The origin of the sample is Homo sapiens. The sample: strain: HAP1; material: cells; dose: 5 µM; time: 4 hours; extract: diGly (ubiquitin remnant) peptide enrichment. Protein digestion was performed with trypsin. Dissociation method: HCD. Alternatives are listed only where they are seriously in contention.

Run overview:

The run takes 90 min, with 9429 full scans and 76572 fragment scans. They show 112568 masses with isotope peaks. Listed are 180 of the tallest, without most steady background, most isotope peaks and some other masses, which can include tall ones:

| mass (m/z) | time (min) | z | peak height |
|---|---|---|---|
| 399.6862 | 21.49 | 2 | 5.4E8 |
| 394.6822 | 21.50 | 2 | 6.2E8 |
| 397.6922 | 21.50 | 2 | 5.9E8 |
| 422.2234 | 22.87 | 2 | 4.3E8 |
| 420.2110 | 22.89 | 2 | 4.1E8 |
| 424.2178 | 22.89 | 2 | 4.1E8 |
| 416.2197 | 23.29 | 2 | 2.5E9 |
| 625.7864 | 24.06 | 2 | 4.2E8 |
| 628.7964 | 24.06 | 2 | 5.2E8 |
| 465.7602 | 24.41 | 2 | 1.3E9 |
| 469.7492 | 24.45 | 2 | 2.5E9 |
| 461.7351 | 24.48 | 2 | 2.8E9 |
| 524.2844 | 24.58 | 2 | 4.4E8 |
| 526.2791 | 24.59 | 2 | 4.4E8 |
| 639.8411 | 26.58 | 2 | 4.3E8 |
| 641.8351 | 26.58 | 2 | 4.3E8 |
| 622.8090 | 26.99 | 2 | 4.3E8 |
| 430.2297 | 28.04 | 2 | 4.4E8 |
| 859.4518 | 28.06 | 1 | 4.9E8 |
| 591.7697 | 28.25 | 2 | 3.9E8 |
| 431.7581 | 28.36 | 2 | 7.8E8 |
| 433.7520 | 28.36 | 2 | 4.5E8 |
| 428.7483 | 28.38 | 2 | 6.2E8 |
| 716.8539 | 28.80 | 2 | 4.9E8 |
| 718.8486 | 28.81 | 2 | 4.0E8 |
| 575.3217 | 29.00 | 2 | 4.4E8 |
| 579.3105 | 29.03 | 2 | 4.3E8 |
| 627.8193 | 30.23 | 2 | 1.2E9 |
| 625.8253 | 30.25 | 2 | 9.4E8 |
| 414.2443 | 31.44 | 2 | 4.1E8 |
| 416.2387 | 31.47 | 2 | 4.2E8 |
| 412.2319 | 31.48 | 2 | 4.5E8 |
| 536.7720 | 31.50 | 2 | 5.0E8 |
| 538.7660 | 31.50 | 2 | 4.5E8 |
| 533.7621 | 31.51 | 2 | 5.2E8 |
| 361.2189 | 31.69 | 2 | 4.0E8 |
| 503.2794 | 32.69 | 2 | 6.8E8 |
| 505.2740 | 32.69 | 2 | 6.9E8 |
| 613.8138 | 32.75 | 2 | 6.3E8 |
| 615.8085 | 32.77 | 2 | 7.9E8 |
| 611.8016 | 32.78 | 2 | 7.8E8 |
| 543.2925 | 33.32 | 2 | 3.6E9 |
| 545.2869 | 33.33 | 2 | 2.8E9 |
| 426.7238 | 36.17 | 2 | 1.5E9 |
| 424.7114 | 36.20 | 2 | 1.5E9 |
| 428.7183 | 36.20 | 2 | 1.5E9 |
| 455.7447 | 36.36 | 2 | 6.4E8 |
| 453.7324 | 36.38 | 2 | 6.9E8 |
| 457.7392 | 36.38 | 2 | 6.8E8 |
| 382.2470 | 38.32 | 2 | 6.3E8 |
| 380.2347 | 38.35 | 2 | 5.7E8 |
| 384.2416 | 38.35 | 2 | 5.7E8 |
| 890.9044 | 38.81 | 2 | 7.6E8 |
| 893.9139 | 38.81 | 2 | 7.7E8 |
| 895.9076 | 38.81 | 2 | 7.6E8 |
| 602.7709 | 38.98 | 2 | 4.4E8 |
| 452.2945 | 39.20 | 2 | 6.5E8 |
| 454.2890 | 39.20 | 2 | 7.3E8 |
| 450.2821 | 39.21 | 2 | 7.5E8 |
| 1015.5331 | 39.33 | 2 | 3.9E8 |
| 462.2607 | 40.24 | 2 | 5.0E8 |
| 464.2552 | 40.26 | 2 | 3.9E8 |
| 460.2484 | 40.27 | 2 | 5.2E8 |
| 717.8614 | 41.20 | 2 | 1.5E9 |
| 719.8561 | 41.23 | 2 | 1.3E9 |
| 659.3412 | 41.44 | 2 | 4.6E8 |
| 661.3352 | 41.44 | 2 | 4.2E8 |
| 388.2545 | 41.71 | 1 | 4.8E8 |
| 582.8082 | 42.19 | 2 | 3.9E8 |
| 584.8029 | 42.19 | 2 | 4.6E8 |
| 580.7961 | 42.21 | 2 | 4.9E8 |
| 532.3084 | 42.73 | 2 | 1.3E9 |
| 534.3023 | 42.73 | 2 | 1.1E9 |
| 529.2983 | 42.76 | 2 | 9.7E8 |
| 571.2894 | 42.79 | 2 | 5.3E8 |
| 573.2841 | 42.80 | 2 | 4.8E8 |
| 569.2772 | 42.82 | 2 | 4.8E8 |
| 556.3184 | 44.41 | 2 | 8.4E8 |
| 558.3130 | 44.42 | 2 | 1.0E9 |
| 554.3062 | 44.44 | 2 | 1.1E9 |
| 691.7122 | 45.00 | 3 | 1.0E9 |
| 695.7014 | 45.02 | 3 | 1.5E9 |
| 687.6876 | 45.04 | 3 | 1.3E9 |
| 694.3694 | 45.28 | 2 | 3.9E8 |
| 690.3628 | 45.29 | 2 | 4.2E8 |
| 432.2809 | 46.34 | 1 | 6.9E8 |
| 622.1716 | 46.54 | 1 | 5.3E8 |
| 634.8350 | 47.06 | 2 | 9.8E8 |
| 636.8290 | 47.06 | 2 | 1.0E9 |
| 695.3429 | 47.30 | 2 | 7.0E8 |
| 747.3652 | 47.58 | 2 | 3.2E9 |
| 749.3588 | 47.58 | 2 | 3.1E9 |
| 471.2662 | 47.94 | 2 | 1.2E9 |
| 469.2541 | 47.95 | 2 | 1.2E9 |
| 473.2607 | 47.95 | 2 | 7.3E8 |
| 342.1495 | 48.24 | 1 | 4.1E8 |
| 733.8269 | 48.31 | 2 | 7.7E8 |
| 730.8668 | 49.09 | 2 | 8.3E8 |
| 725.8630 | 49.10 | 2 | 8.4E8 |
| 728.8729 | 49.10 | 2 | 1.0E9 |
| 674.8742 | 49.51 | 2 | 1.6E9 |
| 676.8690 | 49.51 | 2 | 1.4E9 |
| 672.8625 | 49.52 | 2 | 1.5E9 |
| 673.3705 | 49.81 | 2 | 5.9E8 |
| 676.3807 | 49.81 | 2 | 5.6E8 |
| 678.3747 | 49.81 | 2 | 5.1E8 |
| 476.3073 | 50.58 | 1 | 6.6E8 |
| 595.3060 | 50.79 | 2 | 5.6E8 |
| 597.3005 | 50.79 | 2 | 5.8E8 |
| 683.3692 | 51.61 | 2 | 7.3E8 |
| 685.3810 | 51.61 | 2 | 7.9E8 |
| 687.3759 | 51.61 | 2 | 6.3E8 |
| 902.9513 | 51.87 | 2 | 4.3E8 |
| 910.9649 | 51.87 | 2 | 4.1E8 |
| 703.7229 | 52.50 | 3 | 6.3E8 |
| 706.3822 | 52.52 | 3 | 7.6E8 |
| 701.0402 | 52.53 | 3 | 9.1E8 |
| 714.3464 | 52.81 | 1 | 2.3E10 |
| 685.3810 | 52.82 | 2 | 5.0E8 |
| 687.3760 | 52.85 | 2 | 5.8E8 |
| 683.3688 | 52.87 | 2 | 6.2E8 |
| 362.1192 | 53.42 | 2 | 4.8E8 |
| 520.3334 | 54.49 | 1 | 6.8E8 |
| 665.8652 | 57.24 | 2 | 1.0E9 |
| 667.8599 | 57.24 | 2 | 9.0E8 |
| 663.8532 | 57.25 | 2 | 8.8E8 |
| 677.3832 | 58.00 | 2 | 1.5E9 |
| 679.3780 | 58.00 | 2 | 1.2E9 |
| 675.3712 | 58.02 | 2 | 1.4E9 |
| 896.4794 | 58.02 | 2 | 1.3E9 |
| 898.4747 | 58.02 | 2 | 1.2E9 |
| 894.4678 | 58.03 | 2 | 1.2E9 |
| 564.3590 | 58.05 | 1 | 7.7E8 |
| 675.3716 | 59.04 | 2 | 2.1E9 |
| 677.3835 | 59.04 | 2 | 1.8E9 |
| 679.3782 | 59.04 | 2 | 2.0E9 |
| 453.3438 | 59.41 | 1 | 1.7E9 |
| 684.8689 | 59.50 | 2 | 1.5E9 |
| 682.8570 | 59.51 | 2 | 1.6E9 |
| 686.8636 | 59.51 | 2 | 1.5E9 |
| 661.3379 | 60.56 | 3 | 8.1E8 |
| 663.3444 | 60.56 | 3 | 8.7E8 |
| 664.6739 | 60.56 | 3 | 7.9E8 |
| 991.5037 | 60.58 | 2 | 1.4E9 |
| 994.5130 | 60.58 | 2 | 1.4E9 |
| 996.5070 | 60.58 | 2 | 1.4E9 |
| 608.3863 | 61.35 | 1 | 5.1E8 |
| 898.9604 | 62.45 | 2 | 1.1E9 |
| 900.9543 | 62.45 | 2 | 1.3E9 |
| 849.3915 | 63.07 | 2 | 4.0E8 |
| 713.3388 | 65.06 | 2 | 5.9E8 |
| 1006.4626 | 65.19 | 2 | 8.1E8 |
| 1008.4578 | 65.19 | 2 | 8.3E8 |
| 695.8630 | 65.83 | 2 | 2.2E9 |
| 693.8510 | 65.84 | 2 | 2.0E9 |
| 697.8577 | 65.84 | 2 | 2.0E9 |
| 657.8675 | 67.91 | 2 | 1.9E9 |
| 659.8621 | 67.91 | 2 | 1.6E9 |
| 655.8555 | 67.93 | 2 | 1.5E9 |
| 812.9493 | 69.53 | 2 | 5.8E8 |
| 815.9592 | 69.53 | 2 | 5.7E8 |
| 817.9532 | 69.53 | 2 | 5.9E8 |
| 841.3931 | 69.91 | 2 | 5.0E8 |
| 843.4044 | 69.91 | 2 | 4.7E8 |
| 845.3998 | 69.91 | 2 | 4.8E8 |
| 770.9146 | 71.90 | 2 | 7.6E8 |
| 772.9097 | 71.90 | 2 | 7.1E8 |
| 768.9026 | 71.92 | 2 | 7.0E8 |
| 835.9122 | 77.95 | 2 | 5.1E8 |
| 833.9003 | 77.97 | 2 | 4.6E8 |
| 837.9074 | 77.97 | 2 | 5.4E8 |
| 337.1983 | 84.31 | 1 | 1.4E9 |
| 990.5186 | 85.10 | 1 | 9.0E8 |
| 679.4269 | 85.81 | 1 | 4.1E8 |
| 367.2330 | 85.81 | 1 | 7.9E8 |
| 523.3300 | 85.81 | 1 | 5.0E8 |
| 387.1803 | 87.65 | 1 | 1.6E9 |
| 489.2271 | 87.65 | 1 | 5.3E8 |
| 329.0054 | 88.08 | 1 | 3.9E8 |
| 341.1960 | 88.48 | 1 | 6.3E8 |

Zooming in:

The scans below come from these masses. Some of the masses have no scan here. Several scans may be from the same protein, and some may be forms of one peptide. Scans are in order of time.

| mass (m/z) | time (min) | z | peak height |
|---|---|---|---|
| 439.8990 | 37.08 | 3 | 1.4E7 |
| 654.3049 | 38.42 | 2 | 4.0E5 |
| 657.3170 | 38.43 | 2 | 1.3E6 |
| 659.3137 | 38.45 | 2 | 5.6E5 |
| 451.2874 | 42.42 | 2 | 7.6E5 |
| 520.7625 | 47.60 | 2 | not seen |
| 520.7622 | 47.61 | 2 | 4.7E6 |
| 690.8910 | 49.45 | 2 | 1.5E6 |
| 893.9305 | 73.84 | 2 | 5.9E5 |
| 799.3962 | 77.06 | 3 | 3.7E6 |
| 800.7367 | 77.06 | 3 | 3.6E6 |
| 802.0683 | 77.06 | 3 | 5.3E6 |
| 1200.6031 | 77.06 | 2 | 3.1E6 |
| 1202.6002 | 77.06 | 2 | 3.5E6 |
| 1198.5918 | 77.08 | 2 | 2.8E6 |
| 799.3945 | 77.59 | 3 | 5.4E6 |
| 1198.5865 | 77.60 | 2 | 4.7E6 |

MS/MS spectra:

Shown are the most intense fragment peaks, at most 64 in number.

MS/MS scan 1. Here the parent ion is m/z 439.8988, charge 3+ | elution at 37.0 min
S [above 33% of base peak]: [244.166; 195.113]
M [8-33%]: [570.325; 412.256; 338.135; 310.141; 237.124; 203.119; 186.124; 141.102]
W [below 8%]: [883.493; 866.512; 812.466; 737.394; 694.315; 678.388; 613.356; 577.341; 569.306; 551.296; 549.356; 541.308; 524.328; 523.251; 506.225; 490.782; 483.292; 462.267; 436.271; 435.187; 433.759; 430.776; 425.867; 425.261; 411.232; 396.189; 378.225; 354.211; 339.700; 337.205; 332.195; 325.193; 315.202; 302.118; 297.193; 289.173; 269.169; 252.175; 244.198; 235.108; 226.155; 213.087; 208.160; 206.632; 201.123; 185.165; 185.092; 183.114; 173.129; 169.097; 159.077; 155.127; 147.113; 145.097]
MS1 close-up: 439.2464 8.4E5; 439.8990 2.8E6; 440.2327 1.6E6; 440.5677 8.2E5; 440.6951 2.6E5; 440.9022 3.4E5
Possible identities: not identified

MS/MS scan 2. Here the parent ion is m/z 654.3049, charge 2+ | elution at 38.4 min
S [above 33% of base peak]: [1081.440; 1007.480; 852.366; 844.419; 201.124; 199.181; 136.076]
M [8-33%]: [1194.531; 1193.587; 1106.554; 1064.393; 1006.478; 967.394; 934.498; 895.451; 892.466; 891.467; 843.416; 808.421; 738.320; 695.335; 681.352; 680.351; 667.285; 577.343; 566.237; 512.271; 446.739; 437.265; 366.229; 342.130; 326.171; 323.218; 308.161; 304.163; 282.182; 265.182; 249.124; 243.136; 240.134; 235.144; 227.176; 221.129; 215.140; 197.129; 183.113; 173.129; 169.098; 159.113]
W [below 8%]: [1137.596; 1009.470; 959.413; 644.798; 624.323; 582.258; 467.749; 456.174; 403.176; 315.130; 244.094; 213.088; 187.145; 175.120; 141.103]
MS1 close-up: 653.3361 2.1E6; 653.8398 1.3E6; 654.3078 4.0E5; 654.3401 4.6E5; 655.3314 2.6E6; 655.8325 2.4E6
Possible identities:
#1 IINDNATYC[+125.0477]R: 0.90
Source protein: Nucleolar protein 56 (NOP56, O00567)
Ions assigned: imm(Y) (136.076), y1 (175.120), a2 (199.181), b2 (227.176), y2 (403.176), y3 (566.237), y4 (667.285), y5 (738.320), y6 (852.366), y7 (967.394), y8-NH3 (1064.393), y8 (1081.440), y9 (1194.531)

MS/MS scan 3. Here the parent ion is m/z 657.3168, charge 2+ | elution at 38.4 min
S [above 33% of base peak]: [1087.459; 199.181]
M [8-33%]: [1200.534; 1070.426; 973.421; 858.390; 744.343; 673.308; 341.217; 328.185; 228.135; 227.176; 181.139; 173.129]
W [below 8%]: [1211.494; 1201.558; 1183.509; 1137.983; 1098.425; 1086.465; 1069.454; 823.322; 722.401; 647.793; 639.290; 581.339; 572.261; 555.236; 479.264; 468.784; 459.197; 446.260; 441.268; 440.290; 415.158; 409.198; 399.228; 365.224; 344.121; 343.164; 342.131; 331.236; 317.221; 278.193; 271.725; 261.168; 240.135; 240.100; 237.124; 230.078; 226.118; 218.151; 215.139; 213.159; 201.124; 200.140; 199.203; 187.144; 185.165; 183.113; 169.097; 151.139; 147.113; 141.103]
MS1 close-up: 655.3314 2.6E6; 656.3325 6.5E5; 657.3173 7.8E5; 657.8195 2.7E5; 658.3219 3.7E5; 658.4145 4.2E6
Compared with scan 2, this peptide measures about 6.02 Da heavier. Shared peaks include that scan's b2. Shifted by that mass: scan 2's y1 to 181.139, y2 to 409.198, y3 to 572.261, y4 to 673.308, y5 to 744.343.
Possible identities:
#1 IINDNATYC[+125.0477]R[+6.0201]: 0.90
Source protein: Nucleolar protein 56 (NOP56, O00567)
Ions assigned: y1 (181.139), a2 (199.181), int. IN-CO (200.140), b2 (227.176), int. IN (228.135), int. ND (230.078), b3 (341.217), int. IND (343.164), int. NDN (344.121), y2 (409.198), int. NDNA (415.158), y3-NH3 (555.236), y3 (572.261), y4 (673.308), y5 (744.343), y6 (858.390), y7 (973.421), y8-H2O (1069.454), y8-NH3 (1070.426), y8 (1087.459), y9-NH3 (1183.509), y9 (1200.534)

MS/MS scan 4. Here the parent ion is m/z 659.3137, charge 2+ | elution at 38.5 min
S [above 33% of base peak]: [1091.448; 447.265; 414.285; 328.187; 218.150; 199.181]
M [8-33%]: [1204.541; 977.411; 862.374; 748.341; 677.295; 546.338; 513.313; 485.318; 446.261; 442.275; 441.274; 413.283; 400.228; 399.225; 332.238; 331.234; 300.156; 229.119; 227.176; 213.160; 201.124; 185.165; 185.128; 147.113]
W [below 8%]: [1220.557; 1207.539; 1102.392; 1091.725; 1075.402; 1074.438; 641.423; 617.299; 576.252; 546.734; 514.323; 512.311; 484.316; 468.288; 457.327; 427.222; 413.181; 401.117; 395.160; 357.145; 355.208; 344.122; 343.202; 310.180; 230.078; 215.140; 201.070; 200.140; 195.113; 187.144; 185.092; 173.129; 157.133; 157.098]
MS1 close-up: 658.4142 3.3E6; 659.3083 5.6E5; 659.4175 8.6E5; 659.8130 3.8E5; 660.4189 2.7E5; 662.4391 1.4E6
Relative to scan 2, this peptide measures about 10.02 Da heavier. The peaks in common include that scan's b2. Shifted by that mass: scan 2's y3 to 576.252, y4 to 677.295, y5 to 748.341, y6 to 862.374, y7 to 977.411.
Possible identities:
#1 IINDNATYC[+125.0477]R[+10.0083]: 0.90
Source protein: Nucleolar protein 56 (NOP56, O00567)
Ions assigned: y1 (185.128), a2 (199.181), b2 (227.176), int. NDN (344.122), y2 (413.181), y3 (576.252), y4 (677.295), y5 (748.341), y6 (862.374), y7 (977.411), y8-NH3 (1074.438), y8 (1091.448), y9 (1204.541)

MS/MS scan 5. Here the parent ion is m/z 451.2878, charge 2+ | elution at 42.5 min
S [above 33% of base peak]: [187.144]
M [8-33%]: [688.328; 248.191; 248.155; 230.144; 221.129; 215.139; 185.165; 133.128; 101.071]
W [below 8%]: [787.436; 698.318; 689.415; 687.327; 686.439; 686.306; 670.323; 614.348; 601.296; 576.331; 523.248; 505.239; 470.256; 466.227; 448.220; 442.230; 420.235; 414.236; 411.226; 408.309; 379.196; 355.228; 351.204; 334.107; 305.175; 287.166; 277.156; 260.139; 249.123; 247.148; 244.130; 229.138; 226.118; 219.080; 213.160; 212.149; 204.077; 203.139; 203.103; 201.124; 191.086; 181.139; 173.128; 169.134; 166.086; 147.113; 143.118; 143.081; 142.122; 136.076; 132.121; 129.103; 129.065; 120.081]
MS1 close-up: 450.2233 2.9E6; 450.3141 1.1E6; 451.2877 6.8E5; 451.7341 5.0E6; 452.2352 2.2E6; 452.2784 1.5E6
Possible identities:
#1 VLLGVGDPK(+4.03): 0.45
#2 VILEKATK: 0.10
Different peptides fit this precursor.
Source protein: Nucleolar protein 56 (NOP56, O00567), if the peptide is right
Ions assigned, taking the likeliest candidate: y1-H2O (133.128), a2 (185.165), b2 (213.160), y2 (248.191), y4 (420.235), y6 (576.331), y7 (689.415)

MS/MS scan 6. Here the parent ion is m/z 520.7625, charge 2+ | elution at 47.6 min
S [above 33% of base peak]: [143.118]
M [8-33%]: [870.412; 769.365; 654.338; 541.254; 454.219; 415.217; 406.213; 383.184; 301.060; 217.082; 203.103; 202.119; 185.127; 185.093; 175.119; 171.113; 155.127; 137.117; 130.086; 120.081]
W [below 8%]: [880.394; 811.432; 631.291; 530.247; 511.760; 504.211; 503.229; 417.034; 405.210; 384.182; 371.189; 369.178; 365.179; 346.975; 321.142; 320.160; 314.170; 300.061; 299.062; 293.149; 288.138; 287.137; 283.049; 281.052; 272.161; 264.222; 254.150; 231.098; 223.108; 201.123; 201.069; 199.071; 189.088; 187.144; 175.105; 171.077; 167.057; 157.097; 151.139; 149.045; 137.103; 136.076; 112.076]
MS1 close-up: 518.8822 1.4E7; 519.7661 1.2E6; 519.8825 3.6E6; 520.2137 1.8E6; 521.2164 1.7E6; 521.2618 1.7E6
Possible identities:
#1 GLTDLSAC[+125.0477]K[+8.0142]: 0.90
Source protein: Nucleolar protein 56 (NOP56, O00567)
Ions assigned: y1-H2O (137.117), a2 (143.118), y1 (155.127), b2 (171.113), int. TD-CO (189.088), int. TD-H2O (199.071), int. LS (201.123), int. TD (217.082), b3-H2O (254.150), b3 (272.161), b4-H2O (369.178), y2 (383.184), y3 (454.219), precursor-H2O^2 (511.760), y4 (541.254), y5 (654.338), y6 (769.365), y7 (870.412)

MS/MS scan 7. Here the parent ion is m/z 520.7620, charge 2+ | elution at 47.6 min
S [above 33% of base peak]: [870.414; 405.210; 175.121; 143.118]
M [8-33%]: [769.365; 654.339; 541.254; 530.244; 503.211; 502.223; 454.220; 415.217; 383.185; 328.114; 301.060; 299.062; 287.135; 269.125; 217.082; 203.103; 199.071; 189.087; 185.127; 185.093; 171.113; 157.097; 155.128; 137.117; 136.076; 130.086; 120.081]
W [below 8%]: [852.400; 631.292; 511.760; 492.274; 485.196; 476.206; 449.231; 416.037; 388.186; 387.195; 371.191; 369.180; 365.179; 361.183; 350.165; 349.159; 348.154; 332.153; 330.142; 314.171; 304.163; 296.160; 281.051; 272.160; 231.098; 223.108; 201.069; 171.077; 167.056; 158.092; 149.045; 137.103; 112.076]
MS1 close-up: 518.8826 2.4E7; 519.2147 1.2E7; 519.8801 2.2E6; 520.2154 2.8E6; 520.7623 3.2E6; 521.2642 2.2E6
The same precursor as scan 6 and at about the same time. Shared peaks include that scan's b3, y1, y2, y3, y4, y5, y6 and y7.
Possible identities:
#1 GLTDLSAC[+125.0477]K[+8.0142]: 0.90
Source protein: Nucleolar protein 56 (NOP56, O00567)
Ions assigned: y1-H2O (137.117), a2 (143.118), y1 (155.128), b2 (171.113), b3 (272.160), b4-H2O (369.180), y2 (383.185), y3 (454.220), precursor-H2O^2 (511.760), y4 (541.254), y5 (654.339), y6 (769.365), y7-H2O (852.400), y7 (870.414)

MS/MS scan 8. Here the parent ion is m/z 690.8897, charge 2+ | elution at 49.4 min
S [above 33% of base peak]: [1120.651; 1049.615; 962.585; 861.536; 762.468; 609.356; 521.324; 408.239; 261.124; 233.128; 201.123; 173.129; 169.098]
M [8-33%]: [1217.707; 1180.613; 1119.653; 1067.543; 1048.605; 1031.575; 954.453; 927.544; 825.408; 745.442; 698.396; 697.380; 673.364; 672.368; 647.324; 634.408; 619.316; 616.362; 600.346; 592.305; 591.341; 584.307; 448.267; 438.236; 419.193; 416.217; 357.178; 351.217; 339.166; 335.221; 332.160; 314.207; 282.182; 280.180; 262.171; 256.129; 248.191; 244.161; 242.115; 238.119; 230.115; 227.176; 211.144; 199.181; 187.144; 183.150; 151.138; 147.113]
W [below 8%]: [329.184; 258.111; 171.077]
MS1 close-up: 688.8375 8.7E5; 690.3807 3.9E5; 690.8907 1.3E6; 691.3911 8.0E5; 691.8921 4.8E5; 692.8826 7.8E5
Possible identities:
#1 YPASTVQILGAEK(+4.03): 0.99
Source protein: Nucleolar protein 56 (NOP56, O00567)
Ions assigned: y1 (151.138), int. PA (169.098), int. TV-CO (173.129), int. IL-CO (199.181), int. TV (201.123), int. IL (227.176), a2 (233.128), int. PAS-H2O (238.119), int. PAS (256.129), int. GAE (258.111), b2 (261.124), y2-H2O (262.171), y2 (280.180), int. TVQ (329.184), b3 (332.160), y3 (351.217), int. PAST (357.178), y4 (408.239), int. STVQ (416.217), b4 (419.193), y5 (521.324), int. PASTVQ (584.307), y12-H2O^2 (600.346), y12^2 (609.356), y6 (634.408), y7-NH3 (745.442), y7 (762.468), y8 (861.536), y9 (962.585), y10 (1049.615), y11 (1120.651), y12 (1217.707)

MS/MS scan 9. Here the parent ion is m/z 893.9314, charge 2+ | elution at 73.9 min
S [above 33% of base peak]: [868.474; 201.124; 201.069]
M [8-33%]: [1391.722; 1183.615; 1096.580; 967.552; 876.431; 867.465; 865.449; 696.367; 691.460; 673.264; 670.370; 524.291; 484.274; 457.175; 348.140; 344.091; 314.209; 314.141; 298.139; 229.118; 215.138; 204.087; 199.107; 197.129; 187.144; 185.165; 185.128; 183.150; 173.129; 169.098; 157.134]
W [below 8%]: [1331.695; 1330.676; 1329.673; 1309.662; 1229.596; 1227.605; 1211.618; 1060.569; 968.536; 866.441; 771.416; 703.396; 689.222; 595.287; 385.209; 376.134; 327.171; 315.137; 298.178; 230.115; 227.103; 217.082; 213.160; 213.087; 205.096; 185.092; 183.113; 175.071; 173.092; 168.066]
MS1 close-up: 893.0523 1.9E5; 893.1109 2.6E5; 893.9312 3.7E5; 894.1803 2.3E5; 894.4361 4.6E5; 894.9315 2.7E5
Possible identities:
#1 IDC[+125.0477]FSEVPTSVFGEK[+4.0251]: 0.90
Source protein: Nucleolar protein 56 (NOP56, O00567)
Ions assigned: a2 (201.124), b2 (229.118), int. VPT (298.178), int. VPTS (385.209), b3 (457.175), y4 (484.274), y6 (670.370), b5-H2O (673.264), y7 (771.416), y8 (868.474), y9 (967.552), y10 (1096.580), y11 (1183.615), y12 (1330.676)

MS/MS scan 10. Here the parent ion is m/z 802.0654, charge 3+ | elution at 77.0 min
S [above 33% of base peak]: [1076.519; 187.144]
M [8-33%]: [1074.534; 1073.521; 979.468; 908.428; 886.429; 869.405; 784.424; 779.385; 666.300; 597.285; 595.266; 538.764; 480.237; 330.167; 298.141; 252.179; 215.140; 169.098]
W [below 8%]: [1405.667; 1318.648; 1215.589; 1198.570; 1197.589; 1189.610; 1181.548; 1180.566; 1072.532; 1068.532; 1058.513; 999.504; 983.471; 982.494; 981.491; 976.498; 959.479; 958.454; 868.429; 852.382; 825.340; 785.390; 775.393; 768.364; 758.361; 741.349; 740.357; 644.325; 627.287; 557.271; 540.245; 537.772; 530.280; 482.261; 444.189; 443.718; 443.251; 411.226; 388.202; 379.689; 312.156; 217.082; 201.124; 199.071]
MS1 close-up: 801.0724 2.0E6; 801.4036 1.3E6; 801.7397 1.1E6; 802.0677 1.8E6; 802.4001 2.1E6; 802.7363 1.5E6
Possible identities:
#1 TLDLSNNQLSEIPAELADC[+125.0477]PK[+8.0142]: 0.90
Source protein: Leucine-rich repeat-containing protein 47 (LRRC47, Q8N1G4)
Ions assigned: int. PA (169.098), a2 (187.144), int. SE-H2O (199.071), int. LS (201.124), b2 (215.140), int. SE (217.082), y2 (252.179), int. PAE (298.141), b3-H2O (312.156), b3 (330.167), int. EIPA (411.226), b4 (443.251), y3 (480.237), int. PAELA (482.261), b5 (530.280), y9^2 (538.764), y4 (595.266), int. PAELAD (597.285), b6 (644.325), y5 (666.300), b7-H2O (740.357), b7-NH3 (741.349), b7 (758.361), y6 (779.385), b8-NH3 (869.405), b8 (886.429), y7 (908.428), y8 (979.468), b9-NH3 (982.494), b9 (999.504), y9-H2O (1058.513), b10-H2O (1068.532), y9 (1076.519), y10 (1189.610), b11-H2O (1197.589), b11-NH3 (1198.570), b11 (1215.589), y11 (1318.648), y12 (1405.667)

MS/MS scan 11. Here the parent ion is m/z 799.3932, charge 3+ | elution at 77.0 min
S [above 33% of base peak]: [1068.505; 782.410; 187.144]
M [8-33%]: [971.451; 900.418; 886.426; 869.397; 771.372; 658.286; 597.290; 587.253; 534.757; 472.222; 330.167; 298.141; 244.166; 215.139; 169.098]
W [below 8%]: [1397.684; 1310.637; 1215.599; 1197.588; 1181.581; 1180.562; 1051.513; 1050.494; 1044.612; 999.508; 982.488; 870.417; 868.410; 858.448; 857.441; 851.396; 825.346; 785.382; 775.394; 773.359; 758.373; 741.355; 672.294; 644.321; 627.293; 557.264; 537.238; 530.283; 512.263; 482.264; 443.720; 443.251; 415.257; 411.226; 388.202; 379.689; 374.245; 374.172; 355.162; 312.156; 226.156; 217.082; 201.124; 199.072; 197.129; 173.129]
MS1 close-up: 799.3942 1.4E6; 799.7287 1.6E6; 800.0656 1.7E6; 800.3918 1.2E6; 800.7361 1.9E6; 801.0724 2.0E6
Against scan 10, this peptide measures about 8.02 Da lighter. Shared peaks include scan 10's b3, b4, b5, b6, b7, b8, b9 and b11. Moved by the same mass: that scan's y2 to 244.166, y3 to 472.222, y4 to 587.253, y5 to 658.286, y6 to 771.372.
Possible identities:
#1 TLDLSNNQLSEIPAELADC[+125.0477]PK: 0.90
Source protein: Leucine-rich repeat-containing protein 47 (LRRC47, Q8N1G4)
Ions assigned: int. PA (169.098), int. LS-CO (173.129), a2 (187.144), b2-H2O (197.129), int. SE-H2O (199.072), int. LS (201.124), b2 (215.139), int. SE (217.082), y2-H2O (226.156), y2 (244.166), int. PAE (298.141), b3-H2O (312.156), b3 (330.167), int. EIPA (411.226), a4 (415.257), b4 (443.251), y3 (472.222), int. PAELA (482.264), b5-H2O (512.263), b5 (530.283), y9^2 (534.757), y4 (587.253), int. PAELAD (597.290), b6-NH3 (627.293), b6 (644.321), y5 (658.286), b7-NH3 (741.355), b7 (758.373), y6 (771.372), b8-H2O (868.410), b8-NH3 (869.397), b8 (886.426), y7 (900.418), y8 (971.451), b9-NH3 (982.488), b9 (999.508), y9-H2O (1050.494), y9 (1068.505), y10 (1181.581), b11-H2O (1197.588), b11 (1215.599), y11 (1310.637), y12 (1397.684)

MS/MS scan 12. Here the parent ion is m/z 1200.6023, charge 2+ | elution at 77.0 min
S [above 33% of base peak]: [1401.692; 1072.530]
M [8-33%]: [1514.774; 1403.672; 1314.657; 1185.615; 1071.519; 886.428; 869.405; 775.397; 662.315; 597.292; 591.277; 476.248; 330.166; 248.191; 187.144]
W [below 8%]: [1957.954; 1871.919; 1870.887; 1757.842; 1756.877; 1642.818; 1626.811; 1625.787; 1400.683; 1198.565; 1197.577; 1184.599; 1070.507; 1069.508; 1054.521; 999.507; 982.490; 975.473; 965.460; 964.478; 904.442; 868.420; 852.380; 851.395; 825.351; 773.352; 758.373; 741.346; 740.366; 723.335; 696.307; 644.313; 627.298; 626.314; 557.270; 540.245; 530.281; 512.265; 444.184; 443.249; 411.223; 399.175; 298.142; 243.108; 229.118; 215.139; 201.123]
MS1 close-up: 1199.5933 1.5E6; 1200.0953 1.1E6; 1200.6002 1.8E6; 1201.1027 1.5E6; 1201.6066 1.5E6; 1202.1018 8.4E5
Compared with scan 11, this peptide measures about 4.03 Da heavier. Recurring here: that scan's b2, b3, b4, b5, b7, b8 and b9. Moved by the same mass: scan 11's y2 to 248.191, y3 to 476.248, y4 to 591.277, y5 to 662.315, y6 to 775.397.
Possible identities:
#1 TLDLSNNQLSEIPAELADC[+125.0477]PK[+4.0251]: 0.90
Source protein: Leucine-rich repeat-containing protein 47 (LRRC47, Q8N1G4)
Ions assigned: a2 (187.144), int. LS (201.123), b2 (215.139), int. LD (229.118), int. NQ (243.108), y2 (248.191), int. PAE (298.142), b3 (330.166), int. EIPA (411.223), b4 (443.249), int. SNNQ (444.184), y3 (476.248), b5-H2O (512.265), b5 (530.281), y4 (591.277), int. PAELAD (597.292), b6-H2O (626.314), b6-NH3 (627.298), y5 (662.315), b7-H2O (740.366), b7-NH3 (741.346), b7 (758.373), y6 (775.397), b8-H2O (868.420), b8-NH3 (869.405), b8 (886.428), y7 (904.442), y8 (975.473), b9-NH3 (982.490), b9 (999.507), y9-H2O (1054.521), b10-NH3 (1069.508), b10-NH3+i (1070.507), y9 (1072.530), y10 (1185.615), b11-H2O (1197.577), b11-NH3 (1198.565), y11 (1314.657), y12 (1401.692), y13 (1514.774), b15 (1625.787), y14 (1642.818), y15 (1756.877), y17 (1957.954)

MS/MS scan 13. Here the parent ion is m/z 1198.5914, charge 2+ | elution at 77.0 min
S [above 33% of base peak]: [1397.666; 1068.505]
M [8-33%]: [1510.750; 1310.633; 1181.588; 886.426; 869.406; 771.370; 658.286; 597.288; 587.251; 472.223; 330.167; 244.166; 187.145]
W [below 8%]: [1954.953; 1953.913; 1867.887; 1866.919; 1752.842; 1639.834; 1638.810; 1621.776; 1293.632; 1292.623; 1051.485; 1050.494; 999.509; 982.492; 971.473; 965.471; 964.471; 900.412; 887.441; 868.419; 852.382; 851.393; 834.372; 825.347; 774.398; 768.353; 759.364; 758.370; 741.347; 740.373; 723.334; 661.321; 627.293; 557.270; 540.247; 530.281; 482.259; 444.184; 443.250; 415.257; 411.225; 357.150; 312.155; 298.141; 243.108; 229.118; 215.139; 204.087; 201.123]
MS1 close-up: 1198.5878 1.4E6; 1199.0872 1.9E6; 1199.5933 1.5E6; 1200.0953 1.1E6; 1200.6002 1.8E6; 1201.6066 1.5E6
Same neutral mass as scan 11, in a different charge state and at about the same time. The peaks in common include scan 11's y4, y5, y6, y7, y9, y10, y11 and y12.
Possible identities:
#1 TLDLSNNQLSEIPAELADC[+125.0477]PK: 0.90
Source protein: Leucine-rich repeat-containing protein 47 (LRRC47, Q8N1G4)
Ions assigned: a2 (187.145), int. LS (201.123), b2 (215.139), int. LD (229.118), int. NQ (243.108), y2 (244.166), int. PAE (298.141), b3-H2O (312.155), b3 (330.167), int. NNQ (357.150), int. EIPA (411.225), a4 (415.257), b4 (443.250), int. SNNQ (444.184), y3 (472.223), int. PAELA (482.259), b5 (530.281), y4 (587.251), int. PAELAD (597.288), b6-NH3 (627.293), y5 (658.286), b7-NH3 (741.347), b7 (758.370), y6 (771.370), b8-H2O (868.419), b8-NH3 (869.406), b8 (886.426), y7 (900.412), b9-NH3 (982.492), b9 (999.509), y9-H2O (1050.494), y9-NH3 (1051.485), y9 (1068.505), y10 (1181.588), y11-H2O (1292.623), y11-H2O+i (1293.632), y11 (1310.633), y12 (1397.666), y13 (1510.750), y14-NH3 (1621.776), y14 (1638.810), y15 (1752.842), y17 (1953.913)

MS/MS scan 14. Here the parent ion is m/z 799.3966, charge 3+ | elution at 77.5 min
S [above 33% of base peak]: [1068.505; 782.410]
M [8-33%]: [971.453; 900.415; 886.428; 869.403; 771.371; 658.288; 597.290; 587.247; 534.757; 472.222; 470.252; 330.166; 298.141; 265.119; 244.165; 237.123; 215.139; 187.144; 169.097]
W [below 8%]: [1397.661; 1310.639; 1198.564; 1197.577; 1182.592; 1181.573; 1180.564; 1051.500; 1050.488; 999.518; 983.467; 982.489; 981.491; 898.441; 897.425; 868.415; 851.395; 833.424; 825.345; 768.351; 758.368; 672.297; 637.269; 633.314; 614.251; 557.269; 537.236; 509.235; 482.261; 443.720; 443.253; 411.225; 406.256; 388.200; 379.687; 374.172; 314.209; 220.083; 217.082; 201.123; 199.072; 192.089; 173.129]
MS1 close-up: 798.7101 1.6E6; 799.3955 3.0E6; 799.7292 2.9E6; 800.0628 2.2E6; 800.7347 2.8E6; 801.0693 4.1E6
The same neutral mass as scan 13, in a different charge state. Shared peaks include that scan's y3, y4, y5, y6, y7, y9, y11 and y12.
Possible identities:
#1 TLDLSNNQLSEIPAELADC[+125.0477]PK: 0.90
Source protein: Leucine-rich repeat-containing protein 47 (LRRC47, Q8N1G4)
Ions assigned: int. PA (169.097), int. LS-CO (173.129), a2 (187.144), int. SE-H2O (199.072), int. LS (201.123), b2 (215.139), int. SE (217.082), y2 (244.165), int. PAE (298.141), b3 (330.166), int. EIPA (411.225), b4 (443.253), y3 (472.222), int. PAELA (482.261), y9^2 (534.757), y4 (587.247), int. PAELAD (597.290), y5 (658.288), b7 (758.368), y6 (771.371), b8-H2O (868.415), b8-NH3 (869.403), b8 (886.428), y7 (900.415), y8 (971.453), b9-NH3 (982.489), b9 (999.518), y9-H2O (1050.488), y9-H2O+i (1051.500), y9 (1068.505), b11-H2O (1197.577), b11-NH3 (1198.564), y11 (1310.639), y12 (1397.661)

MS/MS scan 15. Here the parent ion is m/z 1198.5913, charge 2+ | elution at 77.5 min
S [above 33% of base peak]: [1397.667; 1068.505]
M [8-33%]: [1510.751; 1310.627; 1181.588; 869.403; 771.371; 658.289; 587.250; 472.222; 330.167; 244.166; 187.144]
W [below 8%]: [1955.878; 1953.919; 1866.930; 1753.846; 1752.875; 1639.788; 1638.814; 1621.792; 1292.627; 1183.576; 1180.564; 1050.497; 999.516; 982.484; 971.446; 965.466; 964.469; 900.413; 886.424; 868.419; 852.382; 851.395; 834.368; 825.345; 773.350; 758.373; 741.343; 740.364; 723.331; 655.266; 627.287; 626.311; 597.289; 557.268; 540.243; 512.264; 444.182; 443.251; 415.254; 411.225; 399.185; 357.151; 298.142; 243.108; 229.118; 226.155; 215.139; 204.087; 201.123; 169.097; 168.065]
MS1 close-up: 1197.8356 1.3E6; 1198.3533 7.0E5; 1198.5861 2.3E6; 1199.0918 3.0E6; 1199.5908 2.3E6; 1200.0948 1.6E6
Same neutral mass as scan 14, in a different charge state and at about the same time. Recurring here: that scan's y4, y5, y6, y7, y8, y9, y11 and y12.
Possible identities:
#1 TLDLSNNQLSEIPAELADC[+125.0477]PK: 0.90
Source protein: Leucine-rich repeat-containing protein 47 (LRRC47, Q8N1G4)
Ions assigned: int. PA (169.097), a2 (187.144), int. LS (201.123), b2 (215.139), y2-H2O (226.155), int. LD (229.118), int. NQ (243.108), y2 (244.166), int. PAE (298.142), b3 (330.167), int. NNQ (357.151), int. EIPA (411.225), a4 (415.254), b4 (443.251), int. SNNQ (444.182), y3 (472.222), y4 (587.250), int. PAELAD (597.289), b6-H2O (626.311), y5 (658.289), b7-H2O (740.364), b7-NH3 (741.343), b7 (758.373), y6 (771.371), b8-H2O (868.419), b8-NH3 (869.403), b8 (886.424), y7 (900.413), y8 (971.446), b9-NH3 (982.484), b9 (999.516), y9-H2O (1050.497), y9 (1068.505), y10 (1181.588), y11-H2O (1292.627), y11 (1310.627), y12 (1397.667), y13 (1510.751), y14-NH3 (1621.792), y14 (1638.814), y17 (1953.919)

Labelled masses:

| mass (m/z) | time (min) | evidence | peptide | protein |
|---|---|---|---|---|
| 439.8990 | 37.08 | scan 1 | not assigned | - |
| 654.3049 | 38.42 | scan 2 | IINDNATYC[+125.0477]R | NOP56 |
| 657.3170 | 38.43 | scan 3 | IINDNATYC[+125.0477]R[+6.0201] | NOP56 |
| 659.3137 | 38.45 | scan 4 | IINDNATYC[+125.0477]R[+10.0083] | NOP56 |
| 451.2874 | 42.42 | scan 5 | VLLGVGDPK(+4.03) (only a guess) | NOP56, if the peptide is right |
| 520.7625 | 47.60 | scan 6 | GLTDLSAC[+125.0477]K[+8.0142] | NOP56 |
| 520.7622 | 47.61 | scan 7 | GLTDLSAC[+125.0477]K[+8.0142] | NOP56 |
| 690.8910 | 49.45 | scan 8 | YPASTVQILGAEK(+4.03) | NOP56 |
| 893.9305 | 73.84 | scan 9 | IDC[+125.0477]FSEVPTSVFGEK[+4.0251] | NOP56 |
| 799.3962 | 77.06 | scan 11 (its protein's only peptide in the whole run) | TLDLSNNQLSEIPAELADC[+125.0477]PK | LRRC47 (rests on one peptide) |
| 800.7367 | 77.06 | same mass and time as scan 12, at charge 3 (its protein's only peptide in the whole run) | TLDLSNNQLSEIPAELADC[+125.0477]PK[+4.0251] | LRRC47 (rests on one peptide) |
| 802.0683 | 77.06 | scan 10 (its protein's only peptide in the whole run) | TLDLSNNQLSEIPAELADC[+125.0477]PK[+8.0142] | LRRC47 (rests on one peptide) |
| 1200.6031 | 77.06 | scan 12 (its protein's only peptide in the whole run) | TLDLSNNQLSEIPAELADC[+125.0477]PK[+4.0251] | LRRC47 (rests on one peptide) |
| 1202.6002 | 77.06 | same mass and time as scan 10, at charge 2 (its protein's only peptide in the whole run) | TLDLSNNQLSEIPAELADC[+125.0477]PK[+8.0142] | LRRC47 (rests on one peptide) |
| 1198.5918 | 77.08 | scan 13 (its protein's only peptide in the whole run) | TLDLSNNQLSEIPAELADC[+125.0477]PK | LRRC47 (rests on one peptide) |
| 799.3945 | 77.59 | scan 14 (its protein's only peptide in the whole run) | TLDLSNNQLSEIPAELADC[+125.0477]PK | LRRC47 (rests on one peptide) |
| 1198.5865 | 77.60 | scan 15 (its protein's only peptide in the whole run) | TLDLSNNQLSEIPAELADC[+125.0477]PK | LRRC47 (rests on one peptide) |

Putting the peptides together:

- Scans 2, 3, 4, 6, 7, 8 and 9: 4 peptides of Nucleolar protein 56 (NOP56, O00567). These scans cover residues 135-143, 203-212, 321-333 and 382-396 of its 594 residues. Scan 5 may belong here too.